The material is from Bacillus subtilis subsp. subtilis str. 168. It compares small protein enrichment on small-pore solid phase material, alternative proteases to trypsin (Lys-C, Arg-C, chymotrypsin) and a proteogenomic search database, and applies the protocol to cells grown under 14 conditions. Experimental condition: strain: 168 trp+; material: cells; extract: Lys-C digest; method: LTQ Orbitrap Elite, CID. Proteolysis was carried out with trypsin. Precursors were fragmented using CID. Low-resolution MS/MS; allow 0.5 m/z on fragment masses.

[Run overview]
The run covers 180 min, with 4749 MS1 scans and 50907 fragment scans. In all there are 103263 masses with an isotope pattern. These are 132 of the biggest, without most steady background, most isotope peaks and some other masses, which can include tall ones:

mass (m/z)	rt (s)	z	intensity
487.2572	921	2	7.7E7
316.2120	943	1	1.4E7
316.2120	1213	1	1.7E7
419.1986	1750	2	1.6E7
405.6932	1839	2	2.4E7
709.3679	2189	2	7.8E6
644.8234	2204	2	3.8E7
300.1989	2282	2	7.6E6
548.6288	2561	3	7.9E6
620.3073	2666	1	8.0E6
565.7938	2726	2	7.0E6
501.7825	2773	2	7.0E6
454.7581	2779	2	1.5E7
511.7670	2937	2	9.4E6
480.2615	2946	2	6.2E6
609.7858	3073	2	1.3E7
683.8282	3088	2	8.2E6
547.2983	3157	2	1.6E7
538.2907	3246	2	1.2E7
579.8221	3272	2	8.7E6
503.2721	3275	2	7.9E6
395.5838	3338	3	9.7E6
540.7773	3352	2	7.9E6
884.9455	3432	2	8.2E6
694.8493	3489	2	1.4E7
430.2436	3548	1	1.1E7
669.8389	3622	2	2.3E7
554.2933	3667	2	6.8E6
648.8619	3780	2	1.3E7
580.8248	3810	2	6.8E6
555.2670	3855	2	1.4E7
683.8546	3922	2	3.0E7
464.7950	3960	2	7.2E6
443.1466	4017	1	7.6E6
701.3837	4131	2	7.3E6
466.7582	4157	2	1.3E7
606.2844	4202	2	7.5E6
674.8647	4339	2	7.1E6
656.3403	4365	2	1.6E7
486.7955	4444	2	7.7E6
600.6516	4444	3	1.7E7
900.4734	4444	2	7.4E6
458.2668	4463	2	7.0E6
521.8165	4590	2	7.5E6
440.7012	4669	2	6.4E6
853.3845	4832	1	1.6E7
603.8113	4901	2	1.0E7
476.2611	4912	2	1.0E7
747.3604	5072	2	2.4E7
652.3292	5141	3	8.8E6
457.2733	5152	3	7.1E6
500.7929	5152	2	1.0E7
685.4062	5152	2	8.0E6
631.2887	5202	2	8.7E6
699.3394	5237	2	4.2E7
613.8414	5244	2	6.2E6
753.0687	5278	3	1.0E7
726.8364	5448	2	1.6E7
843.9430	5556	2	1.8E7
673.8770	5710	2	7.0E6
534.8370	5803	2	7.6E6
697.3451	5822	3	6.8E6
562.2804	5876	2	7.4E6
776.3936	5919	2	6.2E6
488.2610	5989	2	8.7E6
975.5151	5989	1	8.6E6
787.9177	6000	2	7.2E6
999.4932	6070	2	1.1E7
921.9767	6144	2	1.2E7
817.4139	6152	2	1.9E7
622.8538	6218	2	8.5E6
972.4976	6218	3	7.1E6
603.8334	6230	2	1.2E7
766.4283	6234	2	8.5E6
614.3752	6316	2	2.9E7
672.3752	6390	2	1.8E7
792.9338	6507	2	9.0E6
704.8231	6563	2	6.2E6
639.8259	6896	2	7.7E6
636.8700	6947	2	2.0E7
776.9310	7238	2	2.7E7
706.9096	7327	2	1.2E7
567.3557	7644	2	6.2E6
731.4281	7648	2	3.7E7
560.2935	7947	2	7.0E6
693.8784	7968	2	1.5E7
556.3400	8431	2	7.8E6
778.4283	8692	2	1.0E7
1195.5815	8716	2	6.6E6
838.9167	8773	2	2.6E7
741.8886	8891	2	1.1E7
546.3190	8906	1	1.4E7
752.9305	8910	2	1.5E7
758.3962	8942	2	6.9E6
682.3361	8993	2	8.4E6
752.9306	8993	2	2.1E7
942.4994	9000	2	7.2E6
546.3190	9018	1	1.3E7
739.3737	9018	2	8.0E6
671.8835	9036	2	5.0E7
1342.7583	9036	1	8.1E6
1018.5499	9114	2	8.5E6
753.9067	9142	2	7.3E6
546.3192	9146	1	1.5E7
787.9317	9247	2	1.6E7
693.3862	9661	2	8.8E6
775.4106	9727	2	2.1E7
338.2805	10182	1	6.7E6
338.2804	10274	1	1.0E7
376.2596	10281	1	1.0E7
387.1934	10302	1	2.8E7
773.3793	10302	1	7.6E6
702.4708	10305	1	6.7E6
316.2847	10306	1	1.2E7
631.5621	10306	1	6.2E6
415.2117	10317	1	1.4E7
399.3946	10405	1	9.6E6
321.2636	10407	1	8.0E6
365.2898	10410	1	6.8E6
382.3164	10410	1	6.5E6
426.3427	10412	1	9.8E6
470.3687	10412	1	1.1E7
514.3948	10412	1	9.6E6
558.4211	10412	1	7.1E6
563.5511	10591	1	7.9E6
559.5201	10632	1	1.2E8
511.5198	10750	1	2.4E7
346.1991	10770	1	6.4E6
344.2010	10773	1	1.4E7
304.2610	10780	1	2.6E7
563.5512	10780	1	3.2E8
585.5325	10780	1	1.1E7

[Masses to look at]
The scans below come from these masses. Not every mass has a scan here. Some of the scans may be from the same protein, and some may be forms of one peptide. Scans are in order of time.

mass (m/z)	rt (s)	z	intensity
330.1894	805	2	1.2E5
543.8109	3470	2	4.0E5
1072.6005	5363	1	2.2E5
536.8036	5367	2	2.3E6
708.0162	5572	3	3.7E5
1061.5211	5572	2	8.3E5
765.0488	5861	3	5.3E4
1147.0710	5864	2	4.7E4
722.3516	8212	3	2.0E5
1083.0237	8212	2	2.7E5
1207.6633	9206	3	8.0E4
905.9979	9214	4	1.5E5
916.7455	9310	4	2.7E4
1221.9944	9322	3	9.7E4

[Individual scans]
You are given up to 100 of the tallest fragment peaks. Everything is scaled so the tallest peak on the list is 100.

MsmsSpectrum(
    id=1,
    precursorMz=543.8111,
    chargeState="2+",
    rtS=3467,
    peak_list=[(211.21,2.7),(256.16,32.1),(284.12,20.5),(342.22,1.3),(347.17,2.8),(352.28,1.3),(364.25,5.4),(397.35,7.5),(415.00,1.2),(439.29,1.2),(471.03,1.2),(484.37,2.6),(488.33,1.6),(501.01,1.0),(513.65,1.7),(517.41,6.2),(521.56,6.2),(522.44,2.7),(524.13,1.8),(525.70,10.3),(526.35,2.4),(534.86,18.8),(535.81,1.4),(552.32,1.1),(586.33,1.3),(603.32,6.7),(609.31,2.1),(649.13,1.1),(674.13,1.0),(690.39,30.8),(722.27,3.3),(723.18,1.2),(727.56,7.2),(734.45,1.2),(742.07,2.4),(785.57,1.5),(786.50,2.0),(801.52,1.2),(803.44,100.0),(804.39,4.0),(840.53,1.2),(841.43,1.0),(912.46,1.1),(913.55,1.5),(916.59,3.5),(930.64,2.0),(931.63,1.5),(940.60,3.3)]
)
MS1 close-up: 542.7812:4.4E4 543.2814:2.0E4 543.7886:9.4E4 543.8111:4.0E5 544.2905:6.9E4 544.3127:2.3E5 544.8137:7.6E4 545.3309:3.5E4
Fragment annotation:
256.16 a(2)+
284.12 b(2)+
397.35 b(3)+
484.37 b(4)+
534.86 p-H2O++
603.32 y(5)+
690.39 y(6)+
727.56 b(6)+
786.50 y(7)-NH3+
803.44 y(7)+
804.39 y(7)+ 13C
916.59 y(8)+
940.60 b(8)+
Candidate: [Carbamidomethyl]-IILSDQNVK (leaning, 75%) or anything else (doubtful, 25%)

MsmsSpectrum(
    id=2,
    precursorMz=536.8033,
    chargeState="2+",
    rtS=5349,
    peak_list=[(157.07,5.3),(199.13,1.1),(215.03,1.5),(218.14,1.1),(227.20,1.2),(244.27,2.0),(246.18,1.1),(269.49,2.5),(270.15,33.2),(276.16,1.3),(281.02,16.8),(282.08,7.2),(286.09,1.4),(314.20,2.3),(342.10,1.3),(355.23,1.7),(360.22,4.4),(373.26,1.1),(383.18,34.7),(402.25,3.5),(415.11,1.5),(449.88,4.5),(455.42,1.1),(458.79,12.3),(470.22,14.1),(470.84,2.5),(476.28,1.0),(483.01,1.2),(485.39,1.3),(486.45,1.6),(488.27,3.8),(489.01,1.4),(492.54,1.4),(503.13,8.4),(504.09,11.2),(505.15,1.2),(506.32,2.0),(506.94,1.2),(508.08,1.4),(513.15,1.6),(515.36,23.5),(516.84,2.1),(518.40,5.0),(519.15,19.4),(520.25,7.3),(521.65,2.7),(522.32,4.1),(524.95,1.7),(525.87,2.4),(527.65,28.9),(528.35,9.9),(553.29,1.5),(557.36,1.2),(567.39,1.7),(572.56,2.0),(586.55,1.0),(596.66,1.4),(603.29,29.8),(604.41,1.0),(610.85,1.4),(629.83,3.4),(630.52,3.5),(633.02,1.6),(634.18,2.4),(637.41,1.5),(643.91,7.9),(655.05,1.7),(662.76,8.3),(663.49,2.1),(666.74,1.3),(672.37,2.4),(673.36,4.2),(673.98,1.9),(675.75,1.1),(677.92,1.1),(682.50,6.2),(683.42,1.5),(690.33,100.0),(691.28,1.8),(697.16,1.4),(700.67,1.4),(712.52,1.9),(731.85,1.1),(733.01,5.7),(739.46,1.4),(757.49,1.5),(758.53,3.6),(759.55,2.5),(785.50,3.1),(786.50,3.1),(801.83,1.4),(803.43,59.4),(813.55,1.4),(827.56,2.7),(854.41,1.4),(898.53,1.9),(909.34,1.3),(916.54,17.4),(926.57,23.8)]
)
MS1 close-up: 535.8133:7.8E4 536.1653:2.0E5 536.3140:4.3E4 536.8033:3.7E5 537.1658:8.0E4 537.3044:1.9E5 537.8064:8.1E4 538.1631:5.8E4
Fragment annotation:
157.07 b(1)+
270.15 b(2)+
360.22 y(3)+
383.18 b(3)+
402.25 y(7)++
458.79 y(8)++
470.22 b(4)+
488.27 y(4)+
527.65 p-H2O++
603.29 y(5)+
604.41 y(5)+ 13C
672.37 y(6)-H2O+
673.36 y(6)-NH3+
690.33 y(6)+
691.28 y(6)+ 13C
803.43 y(7)+
916.54 y(8)+
926.57 b(8)+
Candidate: [Carbamyl]-IILSDQNVK (fairly confident, 85%) or anything else (doubtful, 15%)

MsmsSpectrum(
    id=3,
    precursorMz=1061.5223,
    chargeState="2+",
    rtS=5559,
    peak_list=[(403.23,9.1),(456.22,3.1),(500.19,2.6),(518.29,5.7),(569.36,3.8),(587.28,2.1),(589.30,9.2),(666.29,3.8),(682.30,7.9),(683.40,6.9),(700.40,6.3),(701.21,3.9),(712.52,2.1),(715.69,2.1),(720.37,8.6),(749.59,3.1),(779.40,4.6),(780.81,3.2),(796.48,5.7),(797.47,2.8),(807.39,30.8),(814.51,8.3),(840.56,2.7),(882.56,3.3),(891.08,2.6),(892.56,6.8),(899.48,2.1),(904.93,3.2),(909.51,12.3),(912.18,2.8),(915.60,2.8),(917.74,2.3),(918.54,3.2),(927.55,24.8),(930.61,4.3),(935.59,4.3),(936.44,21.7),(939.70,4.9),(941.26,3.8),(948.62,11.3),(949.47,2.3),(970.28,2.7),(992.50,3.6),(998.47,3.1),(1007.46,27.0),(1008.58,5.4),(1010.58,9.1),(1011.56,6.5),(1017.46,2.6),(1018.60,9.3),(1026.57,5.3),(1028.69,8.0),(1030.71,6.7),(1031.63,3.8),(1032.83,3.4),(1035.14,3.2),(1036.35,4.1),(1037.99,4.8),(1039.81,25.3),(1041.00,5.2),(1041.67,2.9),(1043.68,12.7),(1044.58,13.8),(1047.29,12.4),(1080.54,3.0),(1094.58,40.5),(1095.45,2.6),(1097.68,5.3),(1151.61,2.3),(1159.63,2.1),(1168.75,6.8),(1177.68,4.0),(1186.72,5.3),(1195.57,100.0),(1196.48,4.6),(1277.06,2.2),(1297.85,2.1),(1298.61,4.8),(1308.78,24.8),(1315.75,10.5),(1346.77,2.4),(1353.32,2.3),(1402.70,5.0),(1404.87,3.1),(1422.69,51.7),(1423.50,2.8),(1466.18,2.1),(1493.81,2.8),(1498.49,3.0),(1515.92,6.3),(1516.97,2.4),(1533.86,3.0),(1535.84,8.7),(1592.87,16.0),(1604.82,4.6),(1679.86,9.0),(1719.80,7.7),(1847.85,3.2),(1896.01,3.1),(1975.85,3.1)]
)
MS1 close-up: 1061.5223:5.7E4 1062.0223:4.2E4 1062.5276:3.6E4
Fragment annotation:
403.23 y(4)+
500.19 y(5)-H2O+
518.29 y(5)+
569.36 b(6)-H2O+
587.28 b(6)+
589.30 y(6)+
700.40 b(7)+
720.37 y(7)+
796.48 b(8)-H2O+
807.39 y(8)+
814.51 b(8)+
840.56 y(17)++
899.48 a(9)+
904.93 y(18)++
909.51 b(9)-H2O+
918.54 y(9)-H2O+
927.55 b(9)+
936.44 y(9)+
948.62 y(19)++
1007.46 y(10)+
1008.58 y(10)+ 13C
1010.58 b(10)-H2O+
1028.69 b(10)+
1094.58 y(11)+
1095.45 y(11)+ 13C
1097.68 b(11)-H2O+
1168.75 b(12)-H2O+
1186.72 b(12)+
1195.57 y(12)+
1196.48 y(12)+ 13C
1298.61 b(13)-NH3+
1308.78 y(13)+
1315.75 b(13)+
1402.70 b(14)+
1422.69 y(14)+
1423.50 y(14)+ 13C
1533.86 b(15)+
1535.84 y(15)+
1592.87 y(16)+
1604.82 b(16)+
1679.86 y(17)+
1719.80 b(17)+
1847.85 b(19)+
1896.01 y(19)+
1975.85 b(20)+
Candidate: ILSESGLNITSAESMADGAQK (confident, 99%)

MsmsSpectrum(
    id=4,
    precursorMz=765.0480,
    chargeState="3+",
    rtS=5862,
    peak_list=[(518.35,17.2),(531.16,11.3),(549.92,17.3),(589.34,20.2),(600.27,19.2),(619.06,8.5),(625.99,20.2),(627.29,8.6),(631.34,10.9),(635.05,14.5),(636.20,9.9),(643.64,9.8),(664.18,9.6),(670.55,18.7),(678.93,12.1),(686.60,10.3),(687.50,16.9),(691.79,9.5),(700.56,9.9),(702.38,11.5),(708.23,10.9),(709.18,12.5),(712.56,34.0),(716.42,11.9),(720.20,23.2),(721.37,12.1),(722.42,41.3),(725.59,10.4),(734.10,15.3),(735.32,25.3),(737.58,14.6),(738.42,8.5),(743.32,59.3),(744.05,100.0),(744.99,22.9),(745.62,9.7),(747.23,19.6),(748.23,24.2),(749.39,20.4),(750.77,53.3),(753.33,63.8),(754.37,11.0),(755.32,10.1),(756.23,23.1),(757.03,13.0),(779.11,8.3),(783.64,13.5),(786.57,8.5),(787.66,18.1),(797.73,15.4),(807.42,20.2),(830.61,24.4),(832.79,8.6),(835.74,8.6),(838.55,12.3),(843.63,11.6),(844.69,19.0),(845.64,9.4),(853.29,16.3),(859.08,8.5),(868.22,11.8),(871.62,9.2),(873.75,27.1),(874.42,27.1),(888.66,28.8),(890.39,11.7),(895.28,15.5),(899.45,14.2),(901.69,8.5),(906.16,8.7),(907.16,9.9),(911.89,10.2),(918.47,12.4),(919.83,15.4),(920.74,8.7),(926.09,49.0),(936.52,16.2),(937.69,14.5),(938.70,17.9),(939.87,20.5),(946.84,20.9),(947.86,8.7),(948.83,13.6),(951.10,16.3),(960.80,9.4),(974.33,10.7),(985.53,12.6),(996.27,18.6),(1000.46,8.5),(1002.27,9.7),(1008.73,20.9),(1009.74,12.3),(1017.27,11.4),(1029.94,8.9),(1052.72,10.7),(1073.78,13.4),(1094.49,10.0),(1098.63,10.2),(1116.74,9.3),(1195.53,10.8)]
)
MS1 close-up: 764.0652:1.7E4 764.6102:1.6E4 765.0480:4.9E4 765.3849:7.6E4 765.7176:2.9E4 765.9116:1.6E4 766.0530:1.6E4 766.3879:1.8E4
Relative to scan 3, the neutral mass is about 171.09 Da heavier. The peaks in common include scan 3's y(5)+, y(6)+, y(8)+, y(9)+, y(11)+ and y(12)+. Moved by the same mass: scan 3's b(7)+ to 871.62 (b(8)+ here), b(8)+ to 985.53 (b(9)+ here), b(9)+ to 1098.63 (b(10)+ here).
Fragment annotation:
518.35 y(5)+
589.34 y(6)+
744.05 b(14)++
787.66 b(15)++
807.42 y(8)+
871.62 b(8)+
888.66 b(17)++
936.52 y(9)+
985.53 b(9)+
1094.49 y(11)+
1098.63 b(10)+
1195.53 y(12)+
Candidate: [Carbamyl]-KILSESGLNITSAESMADGAQK (tentative, 55%) or K[Carbamyl]ILSESGLNITSAESMADGAQK (doubtful, 15%) or anything else (doubtful, 30%)
Too few site-determining ions to place the modification firmly.

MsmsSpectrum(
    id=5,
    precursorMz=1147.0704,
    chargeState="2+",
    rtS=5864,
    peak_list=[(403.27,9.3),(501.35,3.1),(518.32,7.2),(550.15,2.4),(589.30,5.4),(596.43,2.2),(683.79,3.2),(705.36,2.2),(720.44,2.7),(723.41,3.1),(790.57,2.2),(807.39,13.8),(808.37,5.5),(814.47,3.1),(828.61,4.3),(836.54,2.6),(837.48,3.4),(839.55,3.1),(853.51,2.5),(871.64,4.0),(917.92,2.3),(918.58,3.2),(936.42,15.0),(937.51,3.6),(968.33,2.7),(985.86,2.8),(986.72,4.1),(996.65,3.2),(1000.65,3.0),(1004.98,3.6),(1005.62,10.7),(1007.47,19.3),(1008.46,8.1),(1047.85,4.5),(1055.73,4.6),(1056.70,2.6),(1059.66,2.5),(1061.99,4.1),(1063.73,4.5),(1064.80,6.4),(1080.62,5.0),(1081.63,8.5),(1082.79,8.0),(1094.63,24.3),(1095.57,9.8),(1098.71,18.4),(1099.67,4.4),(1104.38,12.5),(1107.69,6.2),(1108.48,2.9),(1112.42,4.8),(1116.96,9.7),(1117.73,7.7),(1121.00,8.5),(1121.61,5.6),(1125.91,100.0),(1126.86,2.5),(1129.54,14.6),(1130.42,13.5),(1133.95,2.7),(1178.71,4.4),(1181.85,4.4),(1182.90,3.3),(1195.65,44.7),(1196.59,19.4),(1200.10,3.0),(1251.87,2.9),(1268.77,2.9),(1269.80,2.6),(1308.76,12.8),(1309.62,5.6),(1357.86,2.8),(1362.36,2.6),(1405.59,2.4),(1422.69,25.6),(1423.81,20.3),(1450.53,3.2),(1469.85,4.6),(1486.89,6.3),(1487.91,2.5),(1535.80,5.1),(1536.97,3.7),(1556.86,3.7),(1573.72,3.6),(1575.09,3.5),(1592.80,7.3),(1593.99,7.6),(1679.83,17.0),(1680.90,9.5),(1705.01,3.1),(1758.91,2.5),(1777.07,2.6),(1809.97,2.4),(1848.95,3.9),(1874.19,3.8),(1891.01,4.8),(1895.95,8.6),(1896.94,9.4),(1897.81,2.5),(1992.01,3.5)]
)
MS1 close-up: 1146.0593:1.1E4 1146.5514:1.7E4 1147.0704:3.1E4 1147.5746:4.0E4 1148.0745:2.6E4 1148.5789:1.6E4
Against scan 3, the neutral mass is about 171.10 Da heavier. The peaks in common include that scan's y(11)+, y(12)+, y(13)+, y(14)+, y(15)+, y(16)+, y(17)+ and y(19)+. Moved by the same mass: scan 3's b(7)+ to 871.64 (b(8)+ here), b(9)+ to 1098.71 (b(10)+ here), b(12)+ to 1357.86 (b(13)+ here), b(13)+ to 1486.89 (b(14)+ here), b(14)+ to 1573.72 (b(15)+ here).
Fragment annotation:
403.27 y(4)+
501.35 y(5)-NH3+
518.32 y(5)+
589.30 y(6)+
596.43 b(5)-H2O+
720.44 y(7)+
807.39 y(8)+
808.37 y(8)+ 13C
853.51 b(8)-H2O+
871.64 b(8)+
936.42 y(9)+
937.51 y(9)+ 13C
1004.98 y(20)++
1007.47 y(10)+
1008.46 y(10)+ 13C
1080.62 b(10)-H2O+
1081.63 b(10)-NH3+
1094.63 y(11)+
1095.57 y(11)+ 13C
1098.71 b(10)+
1099.67 b(10)+ 13C
1195.65 y(12)+
1196.59 y(12)+ 13C
1268.77 b(12)-H2O+
1308.76 y(13)+
1309.62 y(13)+ 13C
1357.86 b(13)+
1405.59 y(14)-NH3+
1422.69 y(14)+
1423.81 y(14)+ 13C
1469.85 b(14)-NH3+
1486.89 b(14)+
1487.91 b(14)+ 13C
1535.80 y(15)+
1536.97 y(15)+ 13C
1556.86 b(15)-NH3+
1573.72 b(15)+
1592.80 y(16)+
1593.99 y(16)+ 13C
1679.83 y(17)+
1680.90 y(17)+ 13C
1705.01 b(16)+
1758.91 b(17)-NH3+
1891.01 b(18)+
1895.95 y(19)+
1896.94 y(19)+ 13C
1992.01 y(20)-NH3+
Candidate: [Carbamyl]-KILSESGLNITSAESMADGAQK (fairly confident, 85%) or anything else (doubtful, 15%)

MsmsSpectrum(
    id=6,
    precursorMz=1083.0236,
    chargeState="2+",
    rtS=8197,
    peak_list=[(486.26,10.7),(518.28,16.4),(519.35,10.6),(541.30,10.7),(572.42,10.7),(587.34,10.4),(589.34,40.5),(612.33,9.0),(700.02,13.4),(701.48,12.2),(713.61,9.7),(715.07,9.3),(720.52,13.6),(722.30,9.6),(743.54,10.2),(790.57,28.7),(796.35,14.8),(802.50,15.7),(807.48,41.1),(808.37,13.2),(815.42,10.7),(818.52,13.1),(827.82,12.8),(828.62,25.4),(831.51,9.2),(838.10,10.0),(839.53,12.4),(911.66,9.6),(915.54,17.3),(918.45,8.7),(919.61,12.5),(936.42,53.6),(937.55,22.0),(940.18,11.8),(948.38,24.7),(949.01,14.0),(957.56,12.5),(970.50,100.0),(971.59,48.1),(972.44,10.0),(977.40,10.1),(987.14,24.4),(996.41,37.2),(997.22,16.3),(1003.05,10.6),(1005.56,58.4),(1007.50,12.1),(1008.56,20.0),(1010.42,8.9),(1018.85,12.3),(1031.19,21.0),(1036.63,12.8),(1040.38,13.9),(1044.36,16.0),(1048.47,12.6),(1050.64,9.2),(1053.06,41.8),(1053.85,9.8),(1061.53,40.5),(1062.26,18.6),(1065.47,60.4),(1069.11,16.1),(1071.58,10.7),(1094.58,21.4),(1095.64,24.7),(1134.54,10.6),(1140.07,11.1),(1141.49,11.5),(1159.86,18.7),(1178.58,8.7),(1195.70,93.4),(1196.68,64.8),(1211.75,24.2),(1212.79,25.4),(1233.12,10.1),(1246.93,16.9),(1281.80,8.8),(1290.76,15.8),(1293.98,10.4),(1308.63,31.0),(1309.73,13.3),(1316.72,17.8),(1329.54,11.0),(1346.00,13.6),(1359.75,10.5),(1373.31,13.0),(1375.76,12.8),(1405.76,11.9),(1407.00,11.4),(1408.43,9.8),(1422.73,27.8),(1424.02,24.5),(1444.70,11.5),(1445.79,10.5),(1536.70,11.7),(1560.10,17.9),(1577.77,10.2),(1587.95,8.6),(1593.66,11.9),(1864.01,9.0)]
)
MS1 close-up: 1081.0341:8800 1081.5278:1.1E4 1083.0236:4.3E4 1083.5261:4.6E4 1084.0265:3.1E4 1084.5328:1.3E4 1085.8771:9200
Compared with scan 3, this peptide measures about 43.00 Da heavier. Shared peaks include that scan's y(7)+, y(8)+, y(9)+, y(10)+, y(11)+, y(12)+, y(13)+ and y(14)+. Moved by the same mass: that scan's b(7)+ to 743.54, b(9)+ to 970.50, b(10)+ to 1071.58.
Fragment annotation:
486.26 b(4)+
518.28 y(5)+
589.34 y(6)+
612.33 b(6)-H2O+
720.52 y(7)+
743.54 b(7)+
807.48 y(8)+
808.37 y(8)+ 13C
839.53 b(8)-H2O+
918.45 y(9)-H2O+
936.42 y(9)+
937.55 y(9)+ 13C
970.50 b(9)+
971.59 b(9)+ 13C
1007.50 y(10)+
1071.58 b(10)+
1094.58 y(11)+
1178.58 y(12)-NH3+
1195.70 y(12)+
1196.68 y(12)+ 13C
1211.75 b(12)-H2O+
1308.63 y(13)+
1309.73 y(13)+ 13C
1422.73 y(14)+
Candidate: [Carbamyl]-ILSESGLNITSAESMADGAQK (fairly confident, 85%) or anything else (doubtful, 15%)

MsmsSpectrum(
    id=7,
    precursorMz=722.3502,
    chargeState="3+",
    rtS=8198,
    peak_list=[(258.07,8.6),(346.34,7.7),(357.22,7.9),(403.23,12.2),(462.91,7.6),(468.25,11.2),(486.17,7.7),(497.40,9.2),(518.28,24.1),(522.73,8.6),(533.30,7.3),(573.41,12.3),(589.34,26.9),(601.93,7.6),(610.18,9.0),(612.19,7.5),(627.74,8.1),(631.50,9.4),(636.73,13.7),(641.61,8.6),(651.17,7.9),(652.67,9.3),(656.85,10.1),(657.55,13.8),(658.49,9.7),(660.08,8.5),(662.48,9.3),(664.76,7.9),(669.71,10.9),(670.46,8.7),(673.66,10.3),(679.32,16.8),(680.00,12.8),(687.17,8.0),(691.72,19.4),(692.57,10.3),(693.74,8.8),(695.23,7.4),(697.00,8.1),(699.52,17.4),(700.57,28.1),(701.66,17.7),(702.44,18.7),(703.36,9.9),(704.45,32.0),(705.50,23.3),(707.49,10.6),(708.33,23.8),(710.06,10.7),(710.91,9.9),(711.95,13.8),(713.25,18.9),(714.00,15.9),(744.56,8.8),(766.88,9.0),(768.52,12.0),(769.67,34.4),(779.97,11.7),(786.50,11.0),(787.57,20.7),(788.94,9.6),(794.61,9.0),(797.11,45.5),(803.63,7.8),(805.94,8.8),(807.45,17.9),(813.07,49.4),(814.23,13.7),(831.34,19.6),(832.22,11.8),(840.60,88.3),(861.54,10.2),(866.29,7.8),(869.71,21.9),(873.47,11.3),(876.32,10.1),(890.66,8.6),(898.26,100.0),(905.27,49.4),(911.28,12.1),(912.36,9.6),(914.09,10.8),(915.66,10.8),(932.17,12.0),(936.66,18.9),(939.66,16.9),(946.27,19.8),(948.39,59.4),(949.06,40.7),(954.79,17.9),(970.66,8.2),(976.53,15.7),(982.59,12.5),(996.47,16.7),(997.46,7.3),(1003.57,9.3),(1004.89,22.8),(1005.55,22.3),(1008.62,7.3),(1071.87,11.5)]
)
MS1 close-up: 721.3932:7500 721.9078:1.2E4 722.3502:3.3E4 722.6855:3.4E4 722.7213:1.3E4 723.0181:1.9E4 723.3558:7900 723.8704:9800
Same neutral mass as scan 6, at another charge and at about the same time. Shared peaks include that scan's b(4)+, b(9)+, y(5)+, y(6)+, y(8)+ and y(9)+.
Fragment annotation:
346.34 y(3)+
357.22 b(3)+
403.23 y(4)+
486.17 b(4)+
518.28 y(5)+
573.41 b(5)+
589.34 y(6)+
680.00 b(13)++
711.95 y(14)++
768.52 y(15)++
788.94 b(15)++
797.11 y(16)++
807.45 y(8)+
840.60 y(17)++
905.27 y(18)++
936.66 y(9)+
946.27 b(19)++
948.39 y(19)++
970.66 b(9)+
Candidate: [Carbamyl]-ILSESGLNITSAESMADGAQK (fairly confident, 85%) or anything else (doubtful, 15%)

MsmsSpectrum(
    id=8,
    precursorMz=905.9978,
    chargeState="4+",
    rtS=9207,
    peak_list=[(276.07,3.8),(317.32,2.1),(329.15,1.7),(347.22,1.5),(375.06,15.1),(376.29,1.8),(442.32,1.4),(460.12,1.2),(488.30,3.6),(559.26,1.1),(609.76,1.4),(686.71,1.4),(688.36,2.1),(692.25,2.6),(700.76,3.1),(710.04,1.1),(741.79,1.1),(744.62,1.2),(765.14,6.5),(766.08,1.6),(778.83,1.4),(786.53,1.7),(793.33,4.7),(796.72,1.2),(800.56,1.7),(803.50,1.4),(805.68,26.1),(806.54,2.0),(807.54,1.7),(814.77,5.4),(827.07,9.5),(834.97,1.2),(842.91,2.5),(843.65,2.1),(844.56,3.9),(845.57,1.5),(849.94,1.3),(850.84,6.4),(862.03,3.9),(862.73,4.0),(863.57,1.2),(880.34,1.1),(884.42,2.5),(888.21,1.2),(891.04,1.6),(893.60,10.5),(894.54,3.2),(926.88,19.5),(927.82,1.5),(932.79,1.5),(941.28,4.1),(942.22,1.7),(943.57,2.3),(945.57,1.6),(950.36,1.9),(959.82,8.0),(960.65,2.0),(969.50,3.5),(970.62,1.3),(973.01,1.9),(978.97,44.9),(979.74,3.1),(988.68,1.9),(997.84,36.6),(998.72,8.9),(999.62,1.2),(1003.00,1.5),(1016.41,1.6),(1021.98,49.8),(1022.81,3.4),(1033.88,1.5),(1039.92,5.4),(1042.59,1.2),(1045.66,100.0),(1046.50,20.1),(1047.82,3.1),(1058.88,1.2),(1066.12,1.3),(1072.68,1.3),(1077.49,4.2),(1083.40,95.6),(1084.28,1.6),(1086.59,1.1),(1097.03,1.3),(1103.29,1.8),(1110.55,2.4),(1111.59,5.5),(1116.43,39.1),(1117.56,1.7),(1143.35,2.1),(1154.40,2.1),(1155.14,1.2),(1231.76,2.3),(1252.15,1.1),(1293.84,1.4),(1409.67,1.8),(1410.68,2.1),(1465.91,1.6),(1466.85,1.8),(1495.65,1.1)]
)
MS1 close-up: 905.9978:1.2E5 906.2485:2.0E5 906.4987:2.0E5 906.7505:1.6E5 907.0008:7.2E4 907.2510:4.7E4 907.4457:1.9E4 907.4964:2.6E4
Fragment annotation:
276.07 b(2)+
317.32 y(3)+
375.06 b(3)+
488.30 b(4)+
688.36 b(6)+
765.14 b(14)++
793.33 y(22)+++
805.68 y(15)++ or b(15)-H2O++
814.77 b(15)++
827.07 y(23)+++
842.91 b(16)++
844.56 b(8)+
845.57 b(8)+ 13C
850.84 y(24)+++
862.03 y(16)++
893.60 y(25)+++
926.88 y(26)+++
943.57 b(9)+
969.50 y(18)++
978.97 y(28)+++
997.84 y(19)++
1021.98 y(29)+++
1045.66 y(10)+
1046.50 y(10)+ 13C
1083.40 y(31)+++
1116.43 y(32)+++
Candidate: C[Carbamidomethyl]DVIAEGVVEATRQVGLTLPLVVRLEGTNVDLGK (confident, 99%)

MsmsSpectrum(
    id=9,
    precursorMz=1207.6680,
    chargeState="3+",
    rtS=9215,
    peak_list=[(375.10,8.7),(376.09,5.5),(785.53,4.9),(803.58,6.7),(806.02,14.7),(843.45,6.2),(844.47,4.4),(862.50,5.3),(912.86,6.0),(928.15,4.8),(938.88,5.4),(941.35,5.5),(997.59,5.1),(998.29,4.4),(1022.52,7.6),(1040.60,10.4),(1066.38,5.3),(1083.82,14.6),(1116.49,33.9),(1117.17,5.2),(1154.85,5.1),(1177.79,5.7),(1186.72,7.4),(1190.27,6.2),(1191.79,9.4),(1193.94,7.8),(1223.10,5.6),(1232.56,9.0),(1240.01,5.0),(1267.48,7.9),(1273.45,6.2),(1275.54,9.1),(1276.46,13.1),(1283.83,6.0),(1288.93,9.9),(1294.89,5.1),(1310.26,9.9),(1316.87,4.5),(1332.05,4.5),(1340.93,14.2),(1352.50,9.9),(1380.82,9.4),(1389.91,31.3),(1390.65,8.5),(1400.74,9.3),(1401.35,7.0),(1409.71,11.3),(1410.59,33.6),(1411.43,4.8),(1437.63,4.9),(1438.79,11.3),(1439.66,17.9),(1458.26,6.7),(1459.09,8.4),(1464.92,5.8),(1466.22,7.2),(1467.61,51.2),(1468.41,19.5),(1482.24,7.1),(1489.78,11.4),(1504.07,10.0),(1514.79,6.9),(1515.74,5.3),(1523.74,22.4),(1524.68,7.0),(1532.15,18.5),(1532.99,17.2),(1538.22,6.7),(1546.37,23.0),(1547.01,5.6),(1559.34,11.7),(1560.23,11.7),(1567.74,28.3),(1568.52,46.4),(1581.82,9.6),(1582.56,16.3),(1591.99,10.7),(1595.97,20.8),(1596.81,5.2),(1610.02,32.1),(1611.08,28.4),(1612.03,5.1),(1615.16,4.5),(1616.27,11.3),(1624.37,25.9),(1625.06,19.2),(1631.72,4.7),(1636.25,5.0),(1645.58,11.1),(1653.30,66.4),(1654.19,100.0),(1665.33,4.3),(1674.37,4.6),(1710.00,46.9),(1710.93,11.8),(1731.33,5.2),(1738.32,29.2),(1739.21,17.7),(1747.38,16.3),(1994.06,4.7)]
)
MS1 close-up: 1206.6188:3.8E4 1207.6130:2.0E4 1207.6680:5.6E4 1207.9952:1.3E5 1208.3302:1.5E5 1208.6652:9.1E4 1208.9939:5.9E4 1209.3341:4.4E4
Fragment annotation:
375.10 b(3)+
785.53 y(8)-H2O+
803.58 y(8)+
912.86 y(17)++
1240.01 y(23)++
1275.54 y(24)++
1288.93 b(24)++
1400.74 b(13)+
1409.71 b(26)++
1467.61 y(28)++
1532.15 y(29)++
1567.74 y(30)++
1591.99 y(15)-H2O+
1610.02 y(15)+
1611.08 y(15)+ 13C
1624.37 y(31)++
1653.30 b(31)++
1738.32 b(33)++
Candidate: C[Carbamidomethyl]DVIAEGVVEATRQVGLTLPLVVRLEGTNVDLGK (fairly confident, 90%)

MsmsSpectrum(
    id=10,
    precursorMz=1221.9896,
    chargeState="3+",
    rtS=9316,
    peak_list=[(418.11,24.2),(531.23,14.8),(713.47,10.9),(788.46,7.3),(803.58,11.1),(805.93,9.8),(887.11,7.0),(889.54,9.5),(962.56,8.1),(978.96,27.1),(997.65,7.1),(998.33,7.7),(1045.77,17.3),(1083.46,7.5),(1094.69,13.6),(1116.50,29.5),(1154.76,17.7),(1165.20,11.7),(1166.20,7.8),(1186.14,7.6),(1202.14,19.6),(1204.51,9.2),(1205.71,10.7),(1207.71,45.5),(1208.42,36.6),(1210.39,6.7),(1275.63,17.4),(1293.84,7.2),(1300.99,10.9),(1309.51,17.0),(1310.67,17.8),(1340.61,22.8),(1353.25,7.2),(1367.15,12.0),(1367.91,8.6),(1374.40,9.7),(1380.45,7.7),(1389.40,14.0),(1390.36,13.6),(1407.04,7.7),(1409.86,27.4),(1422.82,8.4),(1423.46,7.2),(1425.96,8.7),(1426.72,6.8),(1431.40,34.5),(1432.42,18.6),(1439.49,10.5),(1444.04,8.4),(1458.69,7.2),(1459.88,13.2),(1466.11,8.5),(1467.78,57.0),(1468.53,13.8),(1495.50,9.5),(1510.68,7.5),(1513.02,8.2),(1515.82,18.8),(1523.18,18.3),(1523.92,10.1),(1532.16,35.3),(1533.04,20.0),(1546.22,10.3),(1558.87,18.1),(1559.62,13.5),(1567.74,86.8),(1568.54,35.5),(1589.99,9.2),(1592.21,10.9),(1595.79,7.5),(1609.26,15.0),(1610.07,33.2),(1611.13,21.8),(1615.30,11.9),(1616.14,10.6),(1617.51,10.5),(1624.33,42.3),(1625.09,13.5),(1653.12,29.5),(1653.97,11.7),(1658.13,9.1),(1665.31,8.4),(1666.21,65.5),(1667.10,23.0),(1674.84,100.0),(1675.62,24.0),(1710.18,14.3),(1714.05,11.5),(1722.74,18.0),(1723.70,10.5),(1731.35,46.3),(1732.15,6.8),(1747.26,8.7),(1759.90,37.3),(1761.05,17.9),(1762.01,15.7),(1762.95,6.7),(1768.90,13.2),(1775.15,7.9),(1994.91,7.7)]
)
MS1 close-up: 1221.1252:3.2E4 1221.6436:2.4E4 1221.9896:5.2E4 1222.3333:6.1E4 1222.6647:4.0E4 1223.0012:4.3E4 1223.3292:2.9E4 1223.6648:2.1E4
Compared with scan 9, this peptide measures about 42.96 Da heavier. Shared peaks include that scan's y(8)+, y(15)+, y(24)++, y(28)++, y(29)++ and y(31)++. Moved by the same mass, divided by the ion's charge: scan 9's b(3)+ to 418.11, b(24)++ to 1310.67, b(26)++ to 1431.40, b(31)++ to 1674.84, b(33)++ to 1759.90.
Fragment annotation:
418.11 b(3)+
531.23 b(4)+ or y(5)+
713.47 b(6)-H2O+ or b(13)-H2O++
788.46 b(7)+
803.58 y(8)+
962.56 b(18)-H2O++
978.96 y(28)+++
997.65 y(19)++
1045.77 y(10)+
1154.76 y(33)+++ or b(32)+++
1275.63 y(24)++
1300.99 y(12)+
1310.67 b(24)++
1367.15 b(25)++
1380.45 y(26)-H2O++
1389.40 y(26)++
1431.40 b(26)++
1458.69 y(28)-H2O++
1459.88 b(27)++
1467.78 y(28)++
1510.68 b(28)++
1513.02 y(14)+
1532.16 y(29)++
1567.74 y(30)++ or b(29)++
1610.07 y(15)+
1611.13 y(15)+ 13C
1624.33 y(31)++
1674.84 b(31)++
1731.35 y(33)++ or b(32)++
1759.90 b(33)++
Candidate: [Carbamyl]-C[Carbamidomethyl]DVIAEGVVEATRQVGLTLPLVVRLEGTNVDLGK (leaning, 70%) or anything else (doubtful, 30%)

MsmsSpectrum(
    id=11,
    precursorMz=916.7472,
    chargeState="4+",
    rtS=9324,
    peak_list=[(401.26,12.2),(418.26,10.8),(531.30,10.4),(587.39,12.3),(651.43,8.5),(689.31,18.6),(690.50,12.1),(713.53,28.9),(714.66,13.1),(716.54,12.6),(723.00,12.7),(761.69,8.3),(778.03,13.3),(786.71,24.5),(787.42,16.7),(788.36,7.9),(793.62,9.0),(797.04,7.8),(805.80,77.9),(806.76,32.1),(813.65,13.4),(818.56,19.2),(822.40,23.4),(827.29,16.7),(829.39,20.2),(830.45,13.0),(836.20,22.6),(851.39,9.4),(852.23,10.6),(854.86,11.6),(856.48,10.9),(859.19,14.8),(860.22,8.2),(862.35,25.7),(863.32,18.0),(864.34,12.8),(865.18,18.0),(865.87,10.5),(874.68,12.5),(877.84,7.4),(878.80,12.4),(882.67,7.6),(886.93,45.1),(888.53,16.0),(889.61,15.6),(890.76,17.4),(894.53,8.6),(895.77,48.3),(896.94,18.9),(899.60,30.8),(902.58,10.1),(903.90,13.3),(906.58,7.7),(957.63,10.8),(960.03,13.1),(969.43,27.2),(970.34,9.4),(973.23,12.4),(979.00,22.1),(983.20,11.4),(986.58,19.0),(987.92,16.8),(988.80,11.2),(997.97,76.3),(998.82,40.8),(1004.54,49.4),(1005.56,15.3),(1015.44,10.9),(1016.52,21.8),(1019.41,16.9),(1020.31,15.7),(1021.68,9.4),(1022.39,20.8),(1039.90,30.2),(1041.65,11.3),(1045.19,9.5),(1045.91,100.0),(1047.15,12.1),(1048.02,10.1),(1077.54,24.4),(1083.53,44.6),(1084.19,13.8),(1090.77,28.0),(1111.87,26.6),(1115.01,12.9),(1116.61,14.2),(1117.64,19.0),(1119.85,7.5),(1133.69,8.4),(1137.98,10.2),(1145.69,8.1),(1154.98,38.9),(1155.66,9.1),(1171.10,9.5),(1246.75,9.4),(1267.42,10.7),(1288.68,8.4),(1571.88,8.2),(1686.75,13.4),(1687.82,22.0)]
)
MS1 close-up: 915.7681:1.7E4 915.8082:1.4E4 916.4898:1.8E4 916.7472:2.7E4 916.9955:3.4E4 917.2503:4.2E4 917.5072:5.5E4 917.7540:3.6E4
Compared with scan 8, this peptide measures about 43.00 Da heavier. Recurring here: scan 8's y(19)++. Moved by the same mass, divided by the ion's charge: scan 8's b(3)+ to 418.26, b(9)+ to 986.58, b(15)++ to 836.20.
Fragment annotation:
418.26 b(3)+
531.30 y(5)+ or b(4)+
805.80 y(15)++
836.20 b(15)++
986.58 b(9)+
997.97 y(19)++
1571.88 b(14)+
Candidate: [Carbamyl]-C[Carbamidomethyl]DVIAEGVVEATRQVGLTLPLVVRLEGTNVDLGK (fairly confident, 85%) or anything else (doubtful, 15%)

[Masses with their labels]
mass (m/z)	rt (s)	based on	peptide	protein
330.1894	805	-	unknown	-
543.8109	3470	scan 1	[Carbamidomethyl]-IILSDQNVK (uncertain)	sucC, if the peptide is right
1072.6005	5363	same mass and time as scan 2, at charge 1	[Carbamyl]-IILSDQNVK	sucC
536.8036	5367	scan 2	[Carbamyl]-IILSDQNVK	sucC
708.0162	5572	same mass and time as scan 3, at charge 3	ILSESGLNITSAESMADGAQK	sucC
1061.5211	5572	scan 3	ILSESGLNITSAESMADGAQK	sucC
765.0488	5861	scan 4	[Carbamyl]-KILSESGLNITSAESMADGAQK (uncertain)	sucC, if the peptide is right
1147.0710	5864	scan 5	[Carbamyl]-KILSESGLNITSAESMADGAQK	sucC
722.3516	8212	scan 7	[Carbamyl]-ILSESGLNITSAESMADGAQK	sucC
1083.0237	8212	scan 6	[Carbamyl]-ILSESGLNITSAESMADGAQK	sucC
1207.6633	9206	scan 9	C[Carbamidomethyl]DVIAEGVVEATRQVGLTLPLVVRLEGTNVDLGK	sucC
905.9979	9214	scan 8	C[Carbamidomethyl]DVIAEGVVEATRQVGLTLPLVVRLEGTNVDLGK	sucC
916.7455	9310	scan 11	[Carbamyl]-C[Carbamidomethyl]DVIAEGVVEATRQVGLTLPLVVRLEGTNVDLGK	sucC
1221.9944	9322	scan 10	[Carbamyl]-C[Carbamidomethyl]DVIAEGVVEATRQVGLTLPLVVRLEGTNVDLGK (uncertain)	sucC, if the peptide is right

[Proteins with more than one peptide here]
- Scans 2, 3, 5, 6, 7, 8, 9 and 11: 4 peptides of Succinate--CoA ligase [ADP-forming] subunit beta (sucC, P80886). These scans cover residues 304-312 and 325-380 of its 385 residues. Scans 1, 4 and 10 may belong here too.